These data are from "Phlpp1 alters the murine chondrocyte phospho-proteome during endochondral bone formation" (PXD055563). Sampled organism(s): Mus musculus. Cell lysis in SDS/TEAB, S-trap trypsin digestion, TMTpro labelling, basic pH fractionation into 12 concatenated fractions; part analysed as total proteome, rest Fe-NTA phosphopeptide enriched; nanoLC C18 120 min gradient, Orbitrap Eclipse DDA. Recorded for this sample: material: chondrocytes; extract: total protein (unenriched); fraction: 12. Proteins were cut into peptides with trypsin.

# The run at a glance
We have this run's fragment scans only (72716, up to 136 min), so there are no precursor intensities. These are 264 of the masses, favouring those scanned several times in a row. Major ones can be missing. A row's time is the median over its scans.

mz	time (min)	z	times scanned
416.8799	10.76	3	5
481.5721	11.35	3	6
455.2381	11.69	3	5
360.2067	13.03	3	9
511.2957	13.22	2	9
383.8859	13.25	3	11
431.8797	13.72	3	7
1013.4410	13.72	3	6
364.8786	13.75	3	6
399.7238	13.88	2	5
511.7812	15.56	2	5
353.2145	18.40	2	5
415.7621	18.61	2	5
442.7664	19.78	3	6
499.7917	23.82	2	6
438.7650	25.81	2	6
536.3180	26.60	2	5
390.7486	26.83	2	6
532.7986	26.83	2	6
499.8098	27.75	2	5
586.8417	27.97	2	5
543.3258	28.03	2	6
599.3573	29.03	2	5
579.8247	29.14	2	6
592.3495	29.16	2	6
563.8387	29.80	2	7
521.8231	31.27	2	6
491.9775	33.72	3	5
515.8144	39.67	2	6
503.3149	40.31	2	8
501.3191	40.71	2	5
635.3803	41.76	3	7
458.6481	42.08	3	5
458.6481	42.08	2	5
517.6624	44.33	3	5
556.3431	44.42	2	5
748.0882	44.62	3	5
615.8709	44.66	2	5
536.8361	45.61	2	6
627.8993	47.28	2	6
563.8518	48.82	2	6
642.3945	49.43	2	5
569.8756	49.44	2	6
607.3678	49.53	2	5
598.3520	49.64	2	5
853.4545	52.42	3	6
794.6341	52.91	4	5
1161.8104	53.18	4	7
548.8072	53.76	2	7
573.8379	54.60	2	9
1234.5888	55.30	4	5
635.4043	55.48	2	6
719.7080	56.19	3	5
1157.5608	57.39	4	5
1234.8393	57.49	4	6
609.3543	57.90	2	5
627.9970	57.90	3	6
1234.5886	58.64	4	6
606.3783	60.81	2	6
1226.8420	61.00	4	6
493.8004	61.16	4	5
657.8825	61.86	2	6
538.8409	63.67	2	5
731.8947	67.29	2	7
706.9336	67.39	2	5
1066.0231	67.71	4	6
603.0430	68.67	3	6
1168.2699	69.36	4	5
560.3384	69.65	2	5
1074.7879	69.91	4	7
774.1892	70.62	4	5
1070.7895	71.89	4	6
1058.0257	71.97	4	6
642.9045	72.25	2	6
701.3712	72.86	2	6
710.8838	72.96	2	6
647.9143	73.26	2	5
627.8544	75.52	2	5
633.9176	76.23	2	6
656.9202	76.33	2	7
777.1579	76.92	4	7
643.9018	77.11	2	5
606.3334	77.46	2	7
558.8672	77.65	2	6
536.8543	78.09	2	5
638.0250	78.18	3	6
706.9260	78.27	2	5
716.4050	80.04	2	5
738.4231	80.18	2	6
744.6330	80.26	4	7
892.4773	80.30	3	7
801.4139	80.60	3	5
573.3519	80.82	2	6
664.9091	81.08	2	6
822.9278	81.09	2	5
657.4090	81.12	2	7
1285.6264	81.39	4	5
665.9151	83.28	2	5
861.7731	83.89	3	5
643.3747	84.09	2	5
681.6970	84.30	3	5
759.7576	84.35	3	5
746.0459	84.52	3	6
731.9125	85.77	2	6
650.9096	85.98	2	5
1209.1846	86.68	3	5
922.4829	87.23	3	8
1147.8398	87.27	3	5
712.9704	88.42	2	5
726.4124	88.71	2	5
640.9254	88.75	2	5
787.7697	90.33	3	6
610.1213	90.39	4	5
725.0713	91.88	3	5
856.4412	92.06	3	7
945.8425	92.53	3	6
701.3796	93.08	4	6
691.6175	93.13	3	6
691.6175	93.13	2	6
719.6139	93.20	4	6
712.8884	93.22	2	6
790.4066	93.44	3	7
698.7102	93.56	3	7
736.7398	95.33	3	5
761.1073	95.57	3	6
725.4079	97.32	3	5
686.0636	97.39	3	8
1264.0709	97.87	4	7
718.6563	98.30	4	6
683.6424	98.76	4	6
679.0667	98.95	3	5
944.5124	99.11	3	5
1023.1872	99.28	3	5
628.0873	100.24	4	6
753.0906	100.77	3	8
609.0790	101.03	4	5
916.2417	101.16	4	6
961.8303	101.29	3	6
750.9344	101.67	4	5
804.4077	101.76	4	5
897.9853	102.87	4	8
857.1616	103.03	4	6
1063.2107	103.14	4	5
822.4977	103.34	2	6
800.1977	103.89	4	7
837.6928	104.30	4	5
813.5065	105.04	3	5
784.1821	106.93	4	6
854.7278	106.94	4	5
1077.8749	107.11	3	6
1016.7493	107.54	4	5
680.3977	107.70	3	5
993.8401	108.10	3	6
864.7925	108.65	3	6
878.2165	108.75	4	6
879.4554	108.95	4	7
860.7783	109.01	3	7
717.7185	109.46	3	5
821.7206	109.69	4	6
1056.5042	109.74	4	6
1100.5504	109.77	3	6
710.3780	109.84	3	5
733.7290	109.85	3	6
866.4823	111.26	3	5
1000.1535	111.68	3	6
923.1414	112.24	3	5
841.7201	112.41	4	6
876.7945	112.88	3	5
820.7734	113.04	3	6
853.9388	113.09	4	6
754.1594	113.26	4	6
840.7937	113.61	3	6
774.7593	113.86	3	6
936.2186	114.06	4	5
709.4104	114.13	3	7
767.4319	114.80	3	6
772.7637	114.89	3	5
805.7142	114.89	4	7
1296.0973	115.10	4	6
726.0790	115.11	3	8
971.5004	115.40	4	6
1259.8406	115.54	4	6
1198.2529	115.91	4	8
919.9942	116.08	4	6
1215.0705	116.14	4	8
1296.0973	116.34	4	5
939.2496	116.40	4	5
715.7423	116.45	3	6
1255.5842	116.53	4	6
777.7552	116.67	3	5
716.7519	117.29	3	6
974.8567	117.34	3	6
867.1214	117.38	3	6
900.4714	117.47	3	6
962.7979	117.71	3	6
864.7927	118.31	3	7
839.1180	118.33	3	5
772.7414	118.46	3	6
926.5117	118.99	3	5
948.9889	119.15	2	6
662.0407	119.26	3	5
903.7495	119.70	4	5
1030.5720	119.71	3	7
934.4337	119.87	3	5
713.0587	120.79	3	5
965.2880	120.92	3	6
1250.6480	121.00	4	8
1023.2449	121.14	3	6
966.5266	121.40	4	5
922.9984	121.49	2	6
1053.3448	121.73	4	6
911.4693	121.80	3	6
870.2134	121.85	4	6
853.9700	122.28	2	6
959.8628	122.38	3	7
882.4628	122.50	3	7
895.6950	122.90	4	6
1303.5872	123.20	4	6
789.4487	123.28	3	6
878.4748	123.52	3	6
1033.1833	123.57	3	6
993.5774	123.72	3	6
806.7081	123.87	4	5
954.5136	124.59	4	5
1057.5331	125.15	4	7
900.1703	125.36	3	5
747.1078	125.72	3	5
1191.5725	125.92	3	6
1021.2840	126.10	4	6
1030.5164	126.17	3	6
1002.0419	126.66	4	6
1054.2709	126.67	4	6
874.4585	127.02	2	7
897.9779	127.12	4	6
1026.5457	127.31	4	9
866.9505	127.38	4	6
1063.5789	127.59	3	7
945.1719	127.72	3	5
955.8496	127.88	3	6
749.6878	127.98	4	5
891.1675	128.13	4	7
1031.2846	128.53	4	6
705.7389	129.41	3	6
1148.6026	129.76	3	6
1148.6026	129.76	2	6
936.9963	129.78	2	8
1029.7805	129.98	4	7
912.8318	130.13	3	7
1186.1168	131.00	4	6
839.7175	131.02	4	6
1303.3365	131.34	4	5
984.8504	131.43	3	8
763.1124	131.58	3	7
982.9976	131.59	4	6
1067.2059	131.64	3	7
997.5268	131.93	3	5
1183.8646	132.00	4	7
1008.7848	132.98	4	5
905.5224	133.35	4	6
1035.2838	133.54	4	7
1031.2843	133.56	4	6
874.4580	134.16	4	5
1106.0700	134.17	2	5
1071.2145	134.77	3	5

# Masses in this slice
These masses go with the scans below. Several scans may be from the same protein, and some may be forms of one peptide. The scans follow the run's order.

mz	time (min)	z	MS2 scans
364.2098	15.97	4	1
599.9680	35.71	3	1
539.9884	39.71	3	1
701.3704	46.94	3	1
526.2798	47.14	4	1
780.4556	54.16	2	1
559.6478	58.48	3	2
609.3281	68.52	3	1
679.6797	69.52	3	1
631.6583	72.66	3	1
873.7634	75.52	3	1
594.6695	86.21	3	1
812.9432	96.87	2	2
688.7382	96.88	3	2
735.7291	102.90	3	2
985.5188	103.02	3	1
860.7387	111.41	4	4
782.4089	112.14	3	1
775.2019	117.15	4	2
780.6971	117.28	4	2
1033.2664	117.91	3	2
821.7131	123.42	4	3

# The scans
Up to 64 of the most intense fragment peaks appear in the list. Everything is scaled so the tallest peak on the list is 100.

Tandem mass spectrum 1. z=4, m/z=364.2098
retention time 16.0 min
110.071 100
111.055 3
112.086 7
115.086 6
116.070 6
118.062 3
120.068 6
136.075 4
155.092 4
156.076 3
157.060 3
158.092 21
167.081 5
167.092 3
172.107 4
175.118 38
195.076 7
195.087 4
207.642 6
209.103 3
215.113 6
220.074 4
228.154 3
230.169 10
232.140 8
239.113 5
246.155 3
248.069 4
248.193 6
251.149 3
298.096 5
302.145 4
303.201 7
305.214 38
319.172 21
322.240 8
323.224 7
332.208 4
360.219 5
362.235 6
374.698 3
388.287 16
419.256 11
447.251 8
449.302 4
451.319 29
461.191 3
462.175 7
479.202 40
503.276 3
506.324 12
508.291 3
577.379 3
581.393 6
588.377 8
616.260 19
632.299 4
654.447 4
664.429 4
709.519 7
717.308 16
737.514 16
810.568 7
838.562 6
Leading candidate: (tmtpro)-K(tmtpro)THC(cam)SGR
Est. probability: 99%
Runners-up: none
Identified fragments:
| m/z | ion |
|---|---|
| 175.118 | y1 |
| 232.140 | y2 |
| 319.172 | y3 |
| 479.202 | y4 |
| 616.260 | y5 |
| 717.308 | y6 |
| 737.514 | b1 |
| 838.562 | b2 |
| 158.092 | y1-NH3 |
| 215.113 | y2-NH3 |
| 302.145 | y3-NH3 |
| 461.191 | y4-H2O |
| 462.175 | y4-NH3 |
| 709.519 | a1 |
| 810.568 | a2 |
| 220.074 | C(cam)S-CO internal |
| 239.113 | TH internal |
| 248.069 | C(cam)S internal |
| 298.096 | HC(cam) internal |
| 110.071 | imm(H) |
| 112.086 | imm(R-NH3) |
| 305.214 | whole tag |

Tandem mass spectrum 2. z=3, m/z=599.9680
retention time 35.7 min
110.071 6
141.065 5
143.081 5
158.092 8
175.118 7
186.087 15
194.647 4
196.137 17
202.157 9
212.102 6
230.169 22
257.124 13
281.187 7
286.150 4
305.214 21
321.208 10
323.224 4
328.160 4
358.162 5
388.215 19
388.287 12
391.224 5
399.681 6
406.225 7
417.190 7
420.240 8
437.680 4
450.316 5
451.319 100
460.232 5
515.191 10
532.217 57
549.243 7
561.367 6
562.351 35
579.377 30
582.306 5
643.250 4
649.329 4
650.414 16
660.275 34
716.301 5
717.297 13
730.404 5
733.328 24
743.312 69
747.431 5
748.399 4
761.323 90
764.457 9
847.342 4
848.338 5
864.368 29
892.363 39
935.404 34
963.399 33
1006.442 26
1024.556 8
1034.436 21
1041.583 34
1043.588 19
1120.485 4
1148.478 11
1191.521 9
Leading candidate: REMDQTMAANAQK(tmtpro)
Est. probability: 99%
Runners-up: none
Identified fragments:
| m/z | ion |
|---|---|
| 451.319 | y1 |
| 579.377 | y2 |
| 650.414 | y3 |
| 764.457 | y4 |
| 286.150 | b2 |
| 417.190 | b3 |
| 532.217 | b4 |
| 660.275 | b5 |
| 761.323 | b6 |
| 892.363 | b7 |
| 963.399 | b8 |
| 1034.436 | b9 |
| 1148.478 | b10 |
| 561.367 | y2-H2O |
| 562.351 | y2-NH3 |
| 747.431 | y4-NH3 |
| 515.191 | b4-NH3 |
| 643.250 | b5-NH3 |
| 743.312 | b6-H2O |
| 437.680 | b7-H2O^2 |
| 733.328 | a6 |
| 864.368 | a7 |
| 935.404 | a8 |
| 1006.442 | a9 |
| 1120.485 | a10 |
| 143.081 | AA internal |
| 158.092 | AN-CO internal |
| 186.087 | AN internal |
| 257.124 | AAN internal |
| 328.160 | AANA internal |
| 305.214 | whole tag |

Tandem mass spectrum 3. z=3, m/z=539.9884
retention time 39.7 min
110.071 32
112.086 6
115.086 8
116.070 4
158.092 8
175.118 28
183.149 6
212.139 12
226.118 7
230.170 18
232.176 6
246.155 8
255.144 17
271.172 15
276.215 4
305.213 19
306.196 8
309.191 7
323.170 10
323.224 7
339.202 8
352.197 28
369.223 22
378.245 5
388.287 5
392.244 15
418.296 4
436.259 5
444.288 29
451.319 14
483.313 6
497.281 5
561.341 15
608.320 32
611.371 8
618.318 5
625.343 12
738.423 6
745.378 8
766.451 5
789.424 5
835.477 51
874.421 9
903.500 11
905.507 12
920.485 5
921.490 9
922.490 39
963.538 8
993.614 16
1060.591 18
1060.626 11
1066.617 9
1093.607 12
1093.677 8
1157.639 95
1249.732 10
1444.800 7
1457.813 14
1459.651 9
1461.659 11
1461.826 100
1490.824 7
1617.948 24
Leading candidate: (tmtpro)-RPPQPIQQPPR
Est. probability: 99%
Runners-up: none
Identified fragments:
| m/z | ion |
|---|---|
| 175.118 | y1 |
| 369.223 | y3 |
| 497.281 | y4 |
| 625.343 | y5 |
| 738.423 | y6 |
| 835.477 | y7 |
| 963.538 | y8 |
| 1060.591 | y9 |
| 1157.639 | y10 |
| 392.244 | b4^2 |
| 993.614 | b6 |
| 561.341 | b7^2 |
| 1249.732 | b8 |
| 158.092 | y1-NH3 |
| 255.144 | y2-NH3 |
| 352.197 | y3-NH3 |
| 608.320 | y5-NH3 |
| 271.172 | b2-NH3^2 |
| 766.451 | b4-NH3 |
| 1617.948 | prec |
| 226.118 | PQ internal |
| 323.170 | PPQ internal |
| 339.202 | QPI internal |
| 112.086 | imm(R-NH3) |
| 305.213 | whole tag |

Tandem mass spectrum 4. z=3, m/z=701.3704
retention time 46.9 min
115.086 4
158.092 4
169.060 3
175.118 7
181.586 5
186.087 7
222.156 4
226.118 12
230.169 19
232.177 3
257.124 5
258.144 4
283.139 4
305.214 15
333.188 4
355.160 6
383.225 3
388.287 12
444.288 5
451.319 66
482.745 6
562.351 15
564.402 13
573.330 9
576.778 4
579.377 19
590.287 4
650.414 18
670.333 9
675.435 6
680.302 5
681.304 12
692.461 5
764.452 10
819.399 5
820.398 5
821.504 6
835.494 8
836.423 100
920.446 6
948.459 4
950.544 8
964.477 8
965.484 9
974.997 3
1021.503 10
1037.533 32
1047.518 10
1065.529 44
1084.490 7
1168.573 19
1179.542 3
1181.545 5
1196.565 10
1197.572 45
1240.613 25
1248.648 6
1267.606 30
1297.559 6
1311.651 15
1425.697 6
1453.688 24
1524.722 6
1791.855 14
Relative to scan 2, this peptide measures about 304.21 Da heavier. Recurring here: scan 2's y1, y2, y3 and y4. Shifted by that mass: that scan's b4 to 836.423, b5 to 964.477, b6 to 1065.529, b7 to 1196.565, b8 to 1267.606.
Leading candidate: (tmtpro)-REMDQTMAANAQK(tmtpro)
Est. probability: 99%
Runners-up: none
Identified fragments:
| m/z | ion |
|---|---|
| 451.319 | y1 |
| 579.377 | y2 |
| 650.414 | y3 |
| 764.452 | y4 |
| 835.494 | y5 |
| 836.423 | b4 |
| 964.477 | b5 |
| 482.745 | b5^2 |
| 1065.529 | b6 |
| 1196.565 | b7 |
| 1267.606 | b8 |
| 562.351 | y2-NH3 |
| 573.330 | b2-NH3 |
| 819.399 | b4-NH3 |
| 1047.518 | b6-H2O |
| 1179.542 | b7-NH3 |
| 1037.533 | a6 |
| 1168.573 | a7 |
| 158.092 | AN-CO internal |
| 186.087 | AN internal |
| 257.124 | AAN internal |
| 305.214 | whole tag |
| 965.484 | b5+i |

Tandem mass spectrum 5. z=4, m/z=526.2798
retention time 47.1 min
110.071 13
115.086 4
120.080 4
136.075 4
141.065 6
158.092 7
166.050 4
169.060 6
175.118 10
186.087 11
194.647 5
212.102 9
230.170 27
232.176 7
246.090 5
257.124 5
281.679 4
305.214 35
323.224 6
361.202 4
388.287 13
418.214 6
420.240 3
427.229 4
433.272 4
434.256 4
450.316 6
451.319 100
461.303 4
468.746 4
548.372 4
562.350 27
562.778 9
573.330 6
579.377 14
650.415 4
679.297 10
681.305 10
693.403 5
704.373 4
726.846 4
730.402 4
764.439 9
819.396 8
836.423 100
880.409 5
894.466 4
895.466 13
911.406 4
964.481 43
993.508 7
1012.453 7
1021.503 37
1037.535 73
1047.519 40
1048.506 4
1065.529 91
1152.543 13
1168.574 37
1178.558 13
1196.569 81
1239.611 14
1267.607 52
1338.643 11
The same neutral mass as scan 4, at another charge and at about the same time. Recurring here: that scan's b4, b5, b6, b7, b8, y1, y2 and y3.
Leading candidate: (tmtpro)-REMDQTMAANAQK(tmtpro)
Est. probability: 99%
Runners-up: none
Identified fragments:
| m/z | ion |
|---|---|
| 451.319 | y1 |
| 579.377 | y2 |
| 650.415 | y3 |
| 361.202 | b3^2 |
| 836.423 | b4 |
| 964.481 | b5 |
| 1065.529 | b6 |
| 1196.569 | b7 |
| 1267.607 | b8 |
| 1338.643 | b9 |
| 726.846 | b10^2 |
| 562.350 | y2-NH3 |
| 281.679 | y2-NH3^2 |
| 573.330 | b2-NH3 |
| 704.373 | b3-NH3 |
| 819.396 | b4-NH3 |
| 1047.519 | b6-H2O |
| 1048.506 | b6-NH3 |
| 1178.558 | b7-H2O |
| 693.403 | a3 |
| 1037.535 | a6 |
| 1168.574 | a7 |
| 1239.611 | a8 |
| 158.092 | AN-CO internal |
| 186.087 | AN internal |
| 257.124 | AAN internal |
| 305.214 | whole tag |

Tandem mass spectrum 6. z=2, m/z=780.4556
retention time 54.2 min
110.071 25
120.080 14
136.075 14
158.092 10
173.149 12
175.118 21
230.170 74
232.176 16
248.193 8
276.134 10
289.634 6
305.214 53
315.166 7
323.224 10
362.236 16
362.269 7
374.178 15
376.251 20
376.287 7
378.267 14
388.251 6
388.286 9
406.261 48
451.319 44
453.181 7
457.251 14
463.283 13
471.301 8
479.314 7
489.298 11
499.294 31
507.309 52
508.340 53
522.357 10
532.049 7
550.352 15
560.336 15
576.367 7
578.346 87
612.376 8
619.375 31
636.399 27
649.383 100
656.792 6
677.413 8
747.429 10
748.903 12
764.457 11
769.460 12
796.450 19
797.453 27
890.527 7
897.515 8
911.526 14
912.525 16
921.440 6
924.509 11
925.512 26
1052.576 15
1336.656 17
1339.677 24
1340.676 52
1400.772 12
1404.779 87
Leading candidate: (tmtpro)-TTAAFQQGK(tmtpro)
Est. probability: 99%
Runners-up: none
Identified fragments:
| m/z | ion |
|---|---|
| 451.319 | y1 |
| 508.340 | y2 |
| 636.399 | y3 |
| 764.457 | y4 |
| 911.526 | y5 |
| 406.261 | b1 |
| 507.309 | b2 |
| 578.346 | b3 |
| 649.383 | b4 |
| 796.450 | b5 |
| 924.509 | b6 |
| 1052.576 | b7 |
| 619.375 | y3-NH3 |
| 747.429 | y4-NH3 |
| 489.298 | b2-H2O |
| 560.336 | b3-H2O |
| 378.267 | a1 |
| 479.314 | a2 |
| 550.352 | a3 |
| 276.134 | FQ internal |
| 120.080 | imm(F) |
| 305.214 | whole tag |
| 912.525 | y5+i |

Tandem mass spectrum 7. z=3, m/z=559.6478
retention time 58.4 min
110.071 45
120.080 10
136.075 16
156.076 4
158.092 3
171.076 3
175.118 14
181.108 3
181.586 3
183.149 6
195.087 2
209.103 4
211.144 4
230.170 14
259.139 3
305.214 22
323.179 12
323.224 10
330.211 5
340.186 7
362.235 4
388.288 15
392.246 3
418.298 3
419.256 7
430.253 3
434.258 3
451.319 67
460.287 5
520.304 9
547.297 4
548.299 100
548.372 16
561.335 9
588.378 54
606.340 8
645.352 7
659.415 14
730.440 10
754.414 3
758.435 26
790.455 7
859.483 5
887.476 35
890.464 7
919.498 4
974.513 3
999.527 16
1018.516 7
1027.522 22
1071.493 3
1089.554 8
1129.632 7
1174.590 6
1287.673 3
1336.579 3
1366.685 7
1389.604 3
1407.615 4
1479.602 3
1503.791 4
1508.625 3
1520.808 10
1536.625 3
Leading candidate: (tmtpro)-GGEPLEMAHK(tmtpro)
Est. probability: 99%
Runners-up: none
Identified fragments:
| m/z | ion |
|---|---|
| 451.319 | y1 |
| 588.378 | y2 |
| 659.415 | y3 |
| 330.211 | y3^2 |
| 790.455 | y4 |
| 919.498 | y5 |
| 1129.632 | y7 |
| 362.235 | b1 |
| 419.256 | b2 |
| 548.299 | b3 |
| 645.352 | b4 |
| 758.435 | b5 |
| 887.476 | b6 |
| 1018.516 | b7 |
| 1089.554 | b8 |
| 520.304 | a3 |
| 730.440 | a5 |
| 859.483 | a6 |
| 181.108 | AH-CO internal |
| 183.149 | PL-CO internal |
| 209.103 | AH internal |
| 211.144 | PL internal |
| 340.186 | EPL internal |
| 110.071 | imm(H) |
| 305.214 | whole tag |

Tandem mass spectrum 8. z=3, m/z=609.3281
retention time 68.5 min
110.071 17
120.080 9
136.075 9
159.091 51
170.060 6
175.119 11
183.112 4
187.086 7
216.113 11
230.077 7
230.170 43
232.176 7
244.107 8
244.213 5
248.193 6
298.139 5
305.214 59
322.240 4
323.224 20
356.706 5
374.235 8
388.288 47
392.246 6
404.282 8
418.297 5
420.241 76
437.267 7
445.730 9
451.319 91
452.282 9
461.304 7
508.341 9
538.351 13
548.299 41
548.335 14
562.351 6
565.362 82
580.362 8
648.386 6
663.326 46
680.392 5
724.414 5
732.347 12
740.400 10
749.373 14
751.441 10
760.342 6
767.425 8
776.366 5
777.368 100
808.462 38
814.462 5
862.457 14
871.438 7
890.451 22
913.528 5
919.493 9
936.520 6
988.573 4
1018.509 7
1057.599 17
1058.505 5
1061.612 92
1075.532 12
Leading candidate: (tmtpro)-N(deam)QDNLQGWNK(tmtpro)
Est. probability: 99%
Runners-up: none
Identified fragments:
| m/z | ion |
|---|---|
| 451.319 | y1 |
| 565.362 | y2 |
| 751.441 | y3 |
| 808.462 | y4 |
| 936.520 | y5 |
| 420.241 | b1 |
| 548.299 | b2 |
| 663.326 | b3 |
| 777.368 | b4 |
| 890.451 | b5 |
| 1018.509 | b6 |
| 1075.532 | b7 |
| 548.335 | y2-NH3 |
| 919.493 | y5-NH3 |
| 760.342 | b4-NH3 |
| 1058.505 | b7-NH3 |
| 392.246 | a1 |
| 749.373 | a4 |
| 862.457 | a5 |
| 216.113 | GW-CO internal |
| 230.077 | DN internal |
| 244.107 | GW internal |
| 159.091 | imm(W) |
| 305.214 | whole tag |

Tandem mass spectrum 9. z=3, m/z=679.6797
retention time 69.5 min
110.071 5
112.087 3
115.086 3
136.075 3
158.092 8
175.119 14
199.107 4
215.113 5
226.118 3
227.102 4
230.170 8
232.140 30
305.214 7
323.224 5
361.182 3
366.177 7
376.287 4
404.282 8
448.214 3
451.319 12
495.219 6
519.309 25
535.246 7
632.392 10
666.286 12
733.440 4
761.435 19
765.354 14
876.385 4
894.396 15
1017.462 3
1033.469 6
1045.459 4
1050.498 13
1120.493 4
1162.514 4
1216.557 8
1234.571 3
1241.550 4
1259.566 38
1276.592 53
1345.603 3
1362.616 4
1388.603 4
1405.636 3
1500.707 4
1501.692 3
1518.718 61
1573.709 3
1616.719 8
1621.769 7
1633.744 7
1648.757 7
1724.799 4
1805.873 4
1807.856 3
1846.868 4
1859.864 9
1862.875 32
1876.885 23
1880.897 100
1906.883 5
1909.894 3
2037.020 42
Leading candidate: (tmtpro)-VDLEPEREVMSSEGR
Est. probability: 99%
Runners-up: none
Identified fragments:
| m/z | ion |
|---|---|
| 175.119 | y1 |
| 232.140 | y2 |
| 361.182 | y3 |
| 448.214 | y4 |
| 535.246 | y5 |
| 666.286 | y6 |
| 765.354 | y7 |
| 894.396 | y8 |
| 1050.498 | y9 |
| 1276.592 | y11 |
| 1405.636 | y12 |
| 1518.718 | y13 |
| 1633.744 | y14 |
| 404.282 | b1 |
| 519.309 | b2 |
| 632.392 | b3 |
| 761.435 | b4 |
| 1805.873 | b13 |
| 158.092 | y1-NH3 |
| 215.113 | y2-NH3 |
| 876.385 | y8-H2O |
| 1033.469 | y9-NH3 |
| 1162.514 | y10-NH3 |
| 1259.566 | y11-NH3 |
| 1388.603 | y12-NH3 |
| 1500.707 | y13-H2O |
| 1501.692 | y13-NH3 |
| 1616.719 | y14-NH3 |
| 376.287 | a1 |
| 733.440 | a4 |
| 2037.020 | prec |
| 199.107 | EP-CO internal |
| 227.102 | EP internal |
| 112.087 | imm(R-NH3) |
| 305.214 | whole tag |

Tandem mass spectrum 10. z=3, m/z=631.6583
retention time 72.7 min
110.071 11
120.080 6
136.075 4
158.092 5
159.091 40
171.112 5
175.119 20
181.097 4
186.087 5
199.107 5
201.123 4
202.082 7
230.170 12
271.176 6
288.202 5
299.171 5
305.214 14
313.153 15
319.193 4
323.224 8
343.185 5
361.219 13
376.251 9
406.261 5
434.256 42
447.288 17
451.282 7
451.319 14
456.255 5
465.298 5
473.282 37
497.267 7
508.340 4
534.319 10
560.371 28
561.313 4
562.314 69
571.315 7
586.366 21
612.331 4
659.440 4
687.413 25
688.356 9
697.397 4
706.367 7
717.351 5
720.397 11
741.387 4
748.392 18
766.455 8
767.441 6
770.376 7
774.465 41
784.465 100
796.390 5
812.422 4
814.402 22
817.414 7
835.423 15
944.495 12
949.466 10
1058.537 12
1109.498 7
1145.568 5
Leading candidate: (tmtpro)-EQWSNC(cam)PTIGQIR
Est. probability: 99%
Runners-up: none
Identified fragments:
| m/z | ion |
|---|---|
| 175.119 | y1 |
| 288.202 | y2 |
| 473.282 | y4 |
| 586.366 | y5 |
| 687.413 | y6 |
| 784.465 | y7 |
| 944.495 | y8 |
| 1058.537 | y9 |
| 1145.568 | y10 |
| 434.256 | b1 |
| 562.314 | b2 |
| 748.392 | b3 |
| 835.423 | b4 |
| 949.466 | b5 |
| 1109.498 | b6 |
| 158.092 | y1-NH3 |
| 271.176 | y2-NH3 |
| 456.255 | y4-NH3 |
| 766.455 | y7-H2O |
| 767.441 | y7-NH3 |
| 817.414 | b4-H2O |
| 406.261 | a1 |
| 534.319 | a2 |
| 720.397 | a3 |
| 171.112 | IG internal |
| 181.097 | PT-H2O internal |
| 186.087 | GQ internal |
| 199.107 | PT internal |
| 202.082 | SN internal |
| 299.171 | IGQ internal |
| 497.267 | PTIGQ internal |
| 159.091 | imm(W) |
| 305.214 | whole tag |

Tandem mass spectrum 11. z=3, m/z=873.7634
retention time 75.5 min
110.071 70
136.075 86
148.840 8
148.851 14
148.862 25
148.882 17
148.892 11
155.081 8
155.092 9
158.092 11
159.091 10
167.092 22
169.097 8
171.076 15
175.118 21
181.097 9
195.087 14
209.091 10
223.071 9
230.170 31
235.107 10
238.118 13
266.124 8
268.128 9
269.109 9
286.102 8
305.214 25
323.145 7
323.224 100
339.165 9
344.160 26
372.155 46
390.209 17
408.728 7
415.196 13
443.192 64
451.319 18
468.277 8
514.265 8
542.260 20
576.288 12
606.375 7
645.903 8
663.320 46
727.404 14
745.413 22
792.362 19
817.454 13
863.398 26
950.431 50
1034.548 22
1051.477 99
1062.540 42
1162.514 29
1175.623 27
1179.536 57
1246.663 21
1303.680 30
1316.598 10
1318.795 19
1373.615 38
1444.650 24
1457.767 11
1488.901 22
Leading candidate: (tmtpro)-Q(-nh3)PYAVSELAGHQTSAESWGTGR
Est. probability: 65%
Runners-up: none
Identified fragments:
| m/z | ion |
|---|---|
| 175.118 | y1 |
| 390.209 | y4 |
| 576.288 | y5 |
| 663.320 | y6 |
| 792.362 | y7 |
| 863.398 | y8 |
| 950.431 | y9 |
| 1051.477 | y10 |
| 1179.536 | y11 |
| 1316.598 | y12 |
| 1373.615 | y13 |
| 1444.650 | y14 |
| 1062.540 | b7 |
| 1175.623 | b8 |
| 1246.663 | b9 |
| 1303.680 | b10 |
| 158.092 | y1-NH3 |
| 1162.514 | y11-NH3 |
| 1034.548 | a7 |
| 167.092 | GH-CO internal |
| 195.087 | GH internal |
| 235.107 | YA internal |
| 266.124 | HQ internal |
| 323.145 | GHQ internal |
| 110.071 | imm(H) |
| 136.075 | imm(Y) |
| 159.091 | imm(W) |
| 305.214 | whole tag |

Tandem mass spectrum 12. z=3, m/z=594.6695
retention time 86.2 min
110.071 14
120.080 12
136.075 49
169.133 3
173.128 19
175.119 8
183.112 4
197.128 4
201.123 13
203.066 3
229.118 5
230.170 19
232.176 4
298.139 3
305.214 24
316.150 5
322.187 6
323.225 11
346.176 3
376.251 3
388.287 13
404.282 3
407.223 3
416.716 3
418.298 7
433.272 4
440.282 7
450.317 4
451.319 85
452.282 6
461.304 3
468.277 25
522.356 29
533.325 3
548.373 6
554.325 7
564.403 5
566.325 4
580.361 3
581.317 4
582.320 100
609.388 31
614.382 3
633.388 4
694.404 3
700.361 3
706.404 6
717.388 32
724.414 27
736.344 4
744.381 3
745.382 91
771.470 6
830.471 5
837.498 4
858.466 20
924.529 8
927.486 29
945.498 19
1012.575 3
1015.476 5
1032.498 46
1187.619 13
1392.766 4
Leading candidate: (tmtpro)-YNYLSLDSAK(tmtpro)
Est. probability: 99%
Runners-up: none
Identified fragments:
| m/z | ion |
|---|---|
| 451.319 | y1 |
| 522.356 | y2 |
| 609.388 | y3 |
| 724.414 | y4 |
| 837.498 | y5 |
| 924.529 | y6 |
| 468.277 | b1 |
| 582.320 | b2 |
| 745.382 | b3 |
| 858.466 | b4 |
| 945.498 | b5 |
| 706.404 | y4-H2O |
| 927.486 | b5-H2O |
| 440.282 | a1 |
| 554.325 | a2 |
| 717.388 | a3 |
| 830.471 | a4 |
| 173.128 | LS-CO internal |
| 183.112 | LS-H2O internal |
| 201.123 | LS internal |
| 203.066 | DS internal |
| 229.118 | LD internal |
| 298.139 | SLD-H2O internal |
| 316.150 | SLD internal |
| 136.075 | imm(Y) |
| 305.214 | whole tag |

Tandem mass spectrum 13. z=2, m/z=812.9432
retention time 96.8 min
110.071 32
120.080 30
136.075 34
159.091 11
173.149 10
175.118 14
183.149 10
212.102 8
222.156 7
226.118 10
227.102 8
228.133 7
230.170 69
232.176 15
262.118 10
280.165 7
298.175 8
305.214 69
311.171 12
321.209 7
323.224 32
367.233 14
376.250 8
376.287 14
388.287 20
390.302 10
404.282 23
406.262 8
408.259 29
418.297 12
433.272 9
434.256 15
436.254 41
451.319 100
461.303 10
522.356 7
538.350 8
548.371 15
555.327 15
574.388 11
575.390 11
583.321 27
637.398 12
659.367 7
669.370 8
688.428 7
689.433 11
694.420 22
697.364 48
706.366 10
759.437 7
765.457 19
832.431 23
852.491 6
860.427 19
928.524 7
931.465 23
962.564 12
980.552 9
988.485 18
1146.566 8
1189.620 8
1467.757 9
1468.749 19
Leading candidate: (tmtpro)-MFNYAGWK(tmtpro)
Est. probability: 99%
Runners-up: none
Identified fragments:
| m/z | ion |
|---|---|
| 451.319 | y1 |
| 637.398 | y2 |
| 694.420 | y3 |
| 765.457 | y4 |
| 928.524 | y5 |
| 1189.620 | y7 |
| 436.254 | b1 |
| 583.321 | b2 |
| 697.364 | b3 |
| 860.427 | b4 |
| 931.465 | b5 |
| 988.485 | b6 |
| 408.259 | a1 |
| 555.327 | a2 |
| 669.370 | a3 |
| 832.431 | a4 |
| 262.118 | FN internal |
| 120.080 | imm(F) |
| 136.075 | imm(Y) |
| 159.091 | imm(W) |
| 305.214 | whole tag |

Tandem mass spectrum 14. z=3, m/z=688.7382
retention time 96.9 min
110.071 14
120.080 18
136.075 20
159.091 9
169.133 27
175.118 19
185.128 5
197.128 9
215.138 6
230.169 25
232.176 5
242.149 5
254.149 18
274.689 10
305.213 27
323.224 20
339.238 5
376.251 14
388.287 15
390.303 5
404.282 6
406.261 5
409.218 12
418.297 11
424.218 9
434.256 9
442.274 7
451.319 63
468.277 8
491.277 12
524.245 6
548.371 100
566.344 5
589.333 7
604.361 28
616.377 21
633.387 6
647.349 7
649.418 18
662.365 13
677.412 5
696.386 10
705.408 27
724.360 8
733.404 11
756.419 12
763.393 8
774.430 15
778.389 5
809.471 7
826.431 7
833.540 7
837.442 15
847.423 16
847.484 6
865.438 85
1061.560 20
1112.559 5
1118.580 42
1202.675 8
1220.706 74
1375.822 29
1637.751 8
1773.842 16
Leading candidate: (tmtpro)-EGLTC(cam)PVGIALTPK(tmtpro)
Est. probability: 99%
Runners-up: none
Identified fragments:
| m/z | ion |
|---|---|
| 451.319 | y1 |
| 548.371 | y2 |
| 274.689 | y2^2 |
| 649.418 | y3 |
| 833.540 | y5 |
| 434.256 | b1 |
| 491.277 | b2 |
| 604.361 | b3 |
| 705.408 | b4 |
| 865.438 | b5 |
| 1061.560 | b7 |
| 1118.580 | b8 |
| 847.423 | b5-H2O |
| 406.261 | a1 |
| 677.412 | a4 |
| 837.442 | a5 |
| 169.133 | PV-CO internal |
| 185.128 | IA internal |
| 197.128 | PV internal |
| 215.138 | LT internal |
| 242.149 | GIA internal |
| 254.149 | PVG internal |
| 305.213 | whole tag |

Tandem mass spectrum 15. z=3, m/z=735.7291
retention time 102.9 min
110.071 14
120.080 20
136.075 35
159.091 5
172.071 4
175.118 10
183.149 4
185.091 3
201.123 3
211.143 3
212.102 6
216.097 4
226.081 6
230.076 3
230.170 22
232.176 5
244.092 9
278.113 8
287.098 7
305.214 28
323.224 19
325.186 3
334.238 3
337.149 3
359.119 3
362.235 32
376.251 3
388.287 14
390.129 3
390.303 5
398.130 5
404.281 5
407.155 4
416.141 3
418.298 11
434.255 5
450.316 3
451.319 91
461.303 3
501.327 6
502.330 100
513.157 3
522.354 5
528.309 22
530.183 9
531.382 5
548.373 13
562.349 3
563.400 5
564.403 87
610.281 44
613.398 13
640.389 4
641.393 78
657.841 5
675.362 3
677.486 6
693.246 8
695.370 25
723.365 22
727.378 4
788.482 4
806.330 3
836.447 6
Leading candidate: (tmtpro)-GPC(triox)IIYNEDNGIIK(tmtpro)
Est. probability: 90%
Runners-up: none
Identified fragments:
| m/z | ion |
|---|---|
| 451.319 | y1 |
| 564.403 | y2 |
| 677.486 | y3 |
| 362.235 | b1 |
| 610.281 | b3 |
| 723.365 | b4 |
| 836.447 | b5 |
| 334.238 | a1 |
| 695.370 | a4 |
| 287.098 | DNG internal |
| 359.119 | NED internal |
| 407.155 | YNE internal |
| 416.141 | EDNG internal |
| 136.075 | imm(Y) |
| 305.214 | whole tag |

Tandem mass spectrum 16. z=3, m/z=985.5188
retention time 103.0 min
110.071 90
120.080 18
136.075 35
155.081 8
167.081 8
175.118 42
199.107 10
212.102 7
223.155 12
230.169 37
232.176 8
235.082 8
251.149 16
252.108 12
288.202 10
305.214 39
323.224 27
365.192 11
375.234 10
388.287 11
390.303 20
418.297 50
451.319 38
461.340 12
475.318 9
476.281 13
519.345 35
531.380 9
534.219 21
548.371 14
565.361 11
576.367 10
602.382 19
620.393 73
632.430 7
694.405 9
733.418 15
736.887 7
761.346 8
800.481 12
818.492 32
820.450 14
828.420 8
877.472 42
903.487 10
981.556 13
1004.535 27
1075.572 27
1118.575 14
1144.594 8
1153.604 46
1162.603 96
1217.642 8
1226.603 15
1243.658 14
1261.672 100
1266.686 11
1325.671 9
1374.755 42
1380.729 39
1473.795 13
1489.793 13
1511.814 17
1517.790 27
Leading candidate: unassigned

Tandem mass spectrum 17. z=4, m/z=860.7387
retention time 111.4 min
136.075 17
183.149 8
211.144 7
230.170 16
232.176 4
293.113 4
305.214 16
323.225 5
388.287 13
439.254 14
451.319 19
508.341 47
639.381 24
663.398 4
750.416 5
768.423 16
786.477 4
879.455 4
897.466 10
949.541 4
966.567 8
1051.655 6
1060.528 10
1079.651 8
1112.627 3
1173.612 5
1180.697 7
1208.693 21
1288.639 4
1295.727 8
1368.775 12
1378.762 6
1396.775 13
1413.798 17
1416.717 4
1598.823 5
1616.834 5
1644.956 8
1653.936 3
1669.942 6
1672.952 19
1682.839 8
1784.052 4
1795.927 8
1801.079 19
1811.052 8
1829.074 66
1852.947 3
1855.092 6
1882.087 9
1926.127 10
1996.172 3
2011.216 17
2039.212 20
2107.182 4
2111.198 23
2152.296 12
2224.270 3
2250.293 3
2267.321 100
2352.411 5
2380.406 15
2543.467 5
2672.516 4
Leading candidate: (tmtpro)-RIQTYLESTK(tmtpro)PIIDLYEEMGK(tmtpro)
Est. probability: 99%
Runners-up: none
Identified fragments:
| m/z | ion |
|---|---|
| 451.319 | y1 |
| 508.341 | y2 |
| 639.381 | y3 |
| 768.423 | y4 |
| 897.466 | y5 |
| 1060.528 | y6 |
| 1173.612 | y7 |
| 1288.639 | y8 |
| 966.567 | b5 |
| 1079.651 | b6 |
| 1208.693 | b7 |
| 1295.727 | b8 |
| 1396.775 | b9 |
| 1829.074 | b10 |
| 1926.127 | b11 |
| 2039.212 | b12 |
| 2152.296 | b13 |
| 2267.321 | b14 |
| 2380.406 | b15 |
| 2543.467 | b16 |
| 2672.516 | b17 |
| 750.416 | y4-H2O |
| 879.455 | y5-H2O |
| 786.477 | b4-NH3 |
| 949.541 | b5-NH3 |
| 1378.762 | b9-H2O |
| 1811.052 | b10-H2O |
| 2250.293 | b14-NH3 |
| 1051.655 | a6 |
| 1180.697 | a7 |
| 1368.775 | a9 |
| 1801.079 | a10 |
| 2011.216 | a12 |
| 2352.411 | a15 |
| 183.149 | PI-CO internal |
| 211.144 | PI internal |
| 293.113 | YE internal |
| 439.254 | PIID internal |
| 136.075 | imm(Y) |
| 305.214 | whole tag |

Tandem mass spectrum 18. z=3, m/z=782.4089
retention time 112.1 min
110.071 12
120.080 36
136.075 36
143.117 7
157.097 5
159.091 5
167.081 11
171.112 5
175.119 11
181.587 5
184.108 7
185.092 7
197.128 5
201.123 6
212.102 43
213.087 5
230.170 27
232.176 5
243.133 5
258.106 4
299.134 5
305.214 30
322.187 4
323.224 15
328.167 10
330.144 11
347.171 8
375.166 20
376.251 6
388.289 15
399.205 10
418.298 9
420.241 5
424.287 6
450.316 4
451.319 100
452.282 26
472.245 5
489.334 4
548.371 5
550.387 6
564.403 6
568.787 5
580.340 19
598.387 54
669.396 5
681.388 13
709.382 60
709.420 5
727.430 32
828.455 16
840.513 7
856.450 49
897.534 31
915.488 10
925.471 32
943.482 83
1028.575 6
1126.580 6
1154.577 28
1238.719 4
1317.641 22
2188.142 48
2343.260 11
Leading candidate: (tmtpro)-FQEFSPNYMGLEFK(tmtpro)
Est. probability: 99%
Runners-up: none
Identified fragments:
| m/z | ion |
|---|---|
| 451.319 | y1 |
| 598.387 | y2 |
| 727.430 | y3 |
| 840.513 | y4 |
| 897.534 | y5 |
| 1028.575 | y6 |
| 452.282 | b1 |
| 580.340 | b2 |
| 709.382 | b3 |
| 856.450 | b4 |
| 943.482 | b5 |
| 1154.577 | b7 |
| 1317.641 | b8 |
| 709.420 | y3-H2O |
| 925.471 | b5-H2O |
| 424.287 | a1 |
| 681.388 | a3 |
| 828.455 | a4 |
| 915.488 | a5 |
| 1126.580 | a7 |
| 143.117 | GL-CO internal |
| 157.097 | SP-CO internal |
| 167.081 | SP-H2O internal |
| 171.112 | GL internal |
| 184.108 | PN-CO internal |
| 185.092 | SP internal |
| 212.102 | PN internal |
| 243.133 | LE internal |
| 258.106 | QE internal |
| 299.134 | SPN internal |
| 375.166 | PNY internal |
| 120.080 | imm(F) |
| 136.075 | imm(Y) |
| 305.214 | whole tag |

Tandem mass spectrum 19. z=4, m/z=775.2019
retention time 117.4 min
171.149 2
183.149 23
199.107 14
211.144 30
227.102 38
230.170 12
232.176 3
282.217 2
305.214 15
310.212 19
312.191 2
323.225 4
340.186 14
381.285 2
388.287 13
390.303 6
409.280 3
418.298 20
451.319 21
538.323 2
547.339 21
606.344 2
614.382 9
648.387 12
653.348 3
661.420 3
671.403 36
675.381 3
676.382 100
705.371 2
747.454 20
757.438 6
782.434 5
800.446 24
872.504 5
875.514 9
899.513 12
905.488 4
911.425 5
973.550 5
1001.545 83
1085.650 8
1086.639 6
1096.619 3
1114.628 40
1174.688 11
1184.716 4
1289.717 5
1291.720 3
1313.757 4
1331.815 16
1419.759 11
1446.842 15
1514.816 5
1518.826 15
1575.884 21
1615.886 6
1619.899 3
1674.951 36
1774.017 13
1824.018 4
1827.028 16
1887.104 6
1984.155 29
Leading candidate: (tmtpro)-IEEVPELPLVVEDK(tmtpro)VEGYK(tmtpro)
Est. probability: 99%
Runners-up: none
Identified fragments:
| m/z | ion |
|---|---|
| 451.319 | y1 |
| 614.382 | y2 |
| 671.403 | y3 |
| 800.446 | y4 |
| 899.513 | y5 |
| 1331.815 | y6 |
| 1446.842 | y7 |
| 1575.884 | y8 |
| 1674.951 | y9 |
| 1774.017 | y10 |
| 1887.104 | y11 |
| 1984.155 | y12 |
| 418.298 | b1 |
| 547.339 | b2 |
| 676.382 | b3 |
| 872.504 | b5 |
| 1001.545 | b6 |
| 1114.628 | b7 |
| 782.434 | y4-H2O |
| 757.438 | b4-H2O |
| 1096.619 | b7-H2O |
| 390.303 | a1 |
| 648.387 | a3 |
| 973.550 | a6 |
| 1086.639 | a7 |
| 183.149 | LP-CO internal |
| 199.107 | PE-CO internal |
| 211.144 | LP internal |
| 227.102 | PE internal |
| 310.212 | PLV internal |
| 340.186 | PEL internal |
| 409.280 | PLVV internal |
| 538.323 | PLVVE internal |
| 653.348 | PLVVED internal |
| 661.420 | K(tmtpro)VE internal |
| 305.214 | whole tag |

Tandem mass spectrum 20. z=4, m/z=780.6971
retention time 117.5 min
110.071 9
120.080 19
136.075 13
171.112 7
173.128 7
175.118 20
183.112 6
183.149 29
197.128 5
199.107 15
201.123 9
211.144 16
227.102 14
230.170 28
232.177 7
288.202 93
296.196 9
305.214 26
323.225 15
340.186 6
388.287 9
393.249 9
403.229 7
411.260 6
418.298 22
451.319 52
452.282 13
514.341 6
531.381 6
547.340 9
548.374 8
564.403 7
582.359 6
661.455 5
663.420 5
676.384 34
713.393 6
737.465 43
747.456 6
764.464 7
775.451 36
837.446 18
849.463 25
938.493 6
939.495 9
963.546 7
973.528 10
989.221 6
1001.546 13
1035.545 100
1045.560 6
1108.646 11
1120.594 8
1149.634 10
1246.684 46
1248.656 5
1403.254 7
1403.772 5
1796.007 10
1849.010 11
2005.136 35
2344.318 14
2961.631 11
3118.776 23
Leading candidate: (tmtpro)-IEEVPELPLVVEDK(tmtpro)VEGYK(tmtpro) with a sodium ion in place of a proton (+21.982 Da) (unlocalised)
Est. probability: 40%
Runners-up: none
Identified fragments:
| m/z | ion |
|---|---|
| 451.319 | y1 |
| 1796.007 | y10 |
| 418.298 | b1 |
| 547.340 | b2 |
| 676.384 | b3 |
| 775.451 | b4 |
| 1001.546 | b6 |
| 747.456 | a4 |
| 136.075 | imm(Y) |
| 305.214 | whole tag |

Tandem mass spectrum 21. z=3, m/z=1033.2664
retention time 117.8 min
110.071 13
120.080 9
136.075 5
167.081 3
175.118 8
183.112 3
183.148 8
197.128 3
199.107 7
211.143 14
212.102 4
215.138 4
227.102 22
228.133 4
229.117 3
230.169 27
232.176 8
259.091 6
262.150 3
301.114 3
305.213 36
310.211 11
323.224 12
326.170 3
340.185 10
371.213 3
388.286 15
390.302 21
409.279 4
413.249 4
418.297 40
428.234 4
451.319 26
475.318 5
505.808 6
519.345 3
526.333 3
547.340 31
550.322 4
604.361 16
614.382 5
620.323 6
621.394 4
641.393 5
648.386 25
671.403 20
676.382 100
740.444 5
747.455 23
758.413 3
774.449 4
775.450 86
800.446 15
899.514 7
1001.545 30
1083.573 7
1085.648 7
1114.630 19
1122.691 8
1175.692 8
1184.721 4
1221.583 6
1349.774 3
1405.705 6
The same neutral mass as scan 19, at another charge and at about the same time. Recurring here: that scan's b3, b6, b7, y1, y2, y3, y4 and y5.
Leading candidate: (tmtpro)-IEEVPELPLVVEDK(tmtpro)VEGYK(tmtpro)
Est. probability: 99%
Runners-up: none
Identified fragments:
| m/z | ion |
|---|---|
| 451.319 | y1 |
| 614.382 | y2 |
| 671.403 | y3 |
| 800.446 | y4 |
| 899.514 | y5 |
| 418.297 | b1 |
| 547.340 | b2 |
| 676.382 | b3 |
| 775.450 | b4 |
| 1001.545 | b6 |
| 1114.630 | b7 |
| 390.302 | a1 |
| 519.345 | a2 |
| 648.386 | a3 |
| 747.455 | a4 |
| 183.148 | LP-CO internal |
| 197.128 | VP internal |
| 199.107 | PE-CO internal |
| 211.143 | LP internal |
| 227.102 | PE internal |
| 229.117 | EV internal |
| 259.091 | EE internal |
| 310.211 | PLV internal |
| 326.170 | EVP internal |
| 340.185 | PEL internal |
| 409.279 | PLVV internal |
| 550.322 | PELPL internal |
| 136.075 | imm(Y) |
| 305.213 | whole tag |

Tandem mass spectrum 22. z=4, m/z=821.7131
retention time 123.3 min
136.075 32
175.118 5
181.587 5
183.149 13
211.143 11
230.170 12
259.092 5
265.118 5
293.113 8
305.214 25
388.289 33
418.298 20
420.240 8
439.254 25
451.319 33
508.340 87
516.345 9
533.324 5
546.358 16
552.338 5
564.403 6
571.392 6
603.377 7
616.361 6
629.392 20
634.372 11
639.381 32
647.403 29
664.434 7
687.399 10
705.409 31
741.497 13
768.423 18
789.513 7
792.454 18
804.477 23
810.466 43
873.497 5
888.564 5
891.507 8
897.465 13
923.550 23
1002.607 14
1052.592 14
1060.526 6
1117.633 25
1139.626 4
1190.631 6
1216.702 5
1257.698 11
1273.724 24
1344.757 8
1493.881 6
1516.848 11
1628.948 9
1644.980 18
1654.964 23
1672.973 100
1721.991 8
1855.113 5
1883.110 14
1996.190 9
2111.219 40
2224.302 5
Compared with scan 17, this peptide measures about 156.10 Da lighter. Recurring here: scan 17's y1, y2, y3, y4, y5 and y6. Moved by the same mass: scan 17's b5 to 810.466 (b4 here), b6 to 923.550 (b5 here), b7 to 1052.592 (b6 here), b8 to 1139.626 (b7 here), b10 to 1672.973 (b9 here).
Leading candidate: (tmtpro)-IQTYLESTK(tmtpro)PIIDLYEEMGK(tmtpro)
Est. probability: 99%
Runners-up: none
Identified fragments:
| m/z | ion |
|---|---|
| 451.319 | y1 |
| 508.340 | y2 |
| 639.381 | y3 |
| 768.423 | y4 |
| 897.465 | y5 |
| 1060.526 | y6 |
| 418.298 | b1 |
| 546.358 | b2 |
| 647.403 | b3 |
| 810.466 | b4 |
| 923.550 | b5 |
| 1052.592 | b6 |
| 1139.626 | b7 |
| 1672.973 | b9 |
| 1883.110 | b11 |
| 1996.190 | b12 |
| 2111.219 | b13 |
| 2224.302 | b14 |
| 629.392 | b3-H2O |
| 792.454 | b4-H2O |
| 1654.964 | b9-H2O |
| 1644.980 | a9 |
| 1855.113 | a11 |
| 183.149 | PI-CO internal |
| 211.143 | PI internal |
| 259.092 | EE internal |
| 265.118 | TY internal |
| 293.113 | YE internal |
| 439.254 | PIID internal |
| 552.338 | PIIDL internal |
| 136.075 | imm(Y) |
| 305.214 | whole tag |

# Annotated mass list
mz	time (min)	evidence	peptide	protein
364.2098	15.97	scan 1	(tmtpro)-K(tmtpro)THC(cam)SGR	Snrpc
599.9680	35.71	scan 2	REMDQTMAANAQK(tmtpro)	Cmpk1
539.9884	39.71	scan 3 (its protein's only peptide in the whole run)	(tmtpro)-RPPQPIQQPPR	Adam10 (rests on one peptide)
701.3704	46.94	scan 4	(tmtpro)-REMDQTMAANAQK(tmtpro)	Cmpk1
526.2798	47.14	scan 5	(tmtpro)-REMDQTMAANAQK(tmtpro)	Cmpk1
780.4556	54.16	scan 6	(tmtpro)-TTAAFQQGK(tmtpro)	Snrpc
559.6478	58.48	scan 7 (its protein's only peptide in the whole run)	(tmtpro)-GGEPLEMAHK(tmtpro)	Atp7a (rests on one peptide)
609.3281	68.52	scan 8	(tmtpro)-N(deam)QDNLQGWNK(tmtpro)	Cmpk1
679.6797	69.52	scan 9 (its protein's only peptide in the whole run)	(tmtpro)-VDLEPEREVMSSEGR	Rap2c (rests on one peptide)
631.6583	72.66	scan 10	(tmtpro)-EQWSNC(cam)PTIGQIR	Ctsb
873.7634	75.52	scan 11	(tmtpro)-Q(-nh3)PYAVSELAGHQTSAESWGTGR (uncertain)	Rpl4, if the peptide is right
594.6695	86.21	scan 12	(tmtpro)-YNYLSLDSAK(tmtpro)	Myo1b
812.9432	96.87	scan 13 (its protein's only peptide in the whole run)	(tmtpro)-MFNYAGWK(tmtpro)	Cers2 (rests on one peptide)
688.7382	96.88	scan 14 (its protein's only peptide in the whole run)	(tmtpro)-EGLTC(cam)PVGIALTPK(tmtpro)	Trim32 (rests on one peptide)
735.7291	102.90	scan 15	(tmtpro)-GPC(triox)IIYNEDNGIIK(tmtpro)	Rpl4
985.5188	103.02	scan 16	no label	-
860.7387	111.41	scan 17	(tmtpro)-RIQTYLESTK(tmtpro)PIIDLYEEMGK(tmtpro)	Cmpk1
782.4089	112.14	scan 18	(tmtpro)-FQEFSPNYMGLEFK(tmtpro)	Efnb1
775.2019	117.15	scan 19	(tmtpro)-IEEVPELPLVVEDK(tmtpro)VEGYK(tmtpro)	Rpl4
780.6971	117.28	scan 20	(tmtpro)-IEEVPELPLVVEDK(tmtpro)VEGYK(tmtpro) plus a sodium ion in place of a proton (+21.982 Da), site not determined (only a guess)	Rpl4, if the peptide is right
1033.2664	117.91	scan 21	(tmtpro)-IEEVPELPLVVEDK(tmtpro)VEGYK(tmtpro)	Rpl4
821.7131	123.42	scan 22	(tmtpro)-IQTYLESTK(tmtpro)PIIDLYEEMGK(tmtpro)	Cmpk1

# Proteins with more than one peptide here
- Scans 1 and 6: 2 peptides of U1 small nuclear ribonucleoprotein C (Snrpc, Q62241). These scans cover residues 22-28 and 53-61 of its 159 residues.
- Scans 2, 4, 5, 8, 17 and 22: 4 peptides of UMP-CMP kinase (Cmpk1, Q9DBP5). These scans cover residues 74-86, 97-106 and 151-171 of its 196 residues.
- Scans 15, 19 and 21: 2 peptides of Large ribosomal subunit protein uL4 (Rpl4, Q9D8E6). These scans cover residues 144-162 and 206-219 of its 419 residues. Scans 11 and 20 may belong here too.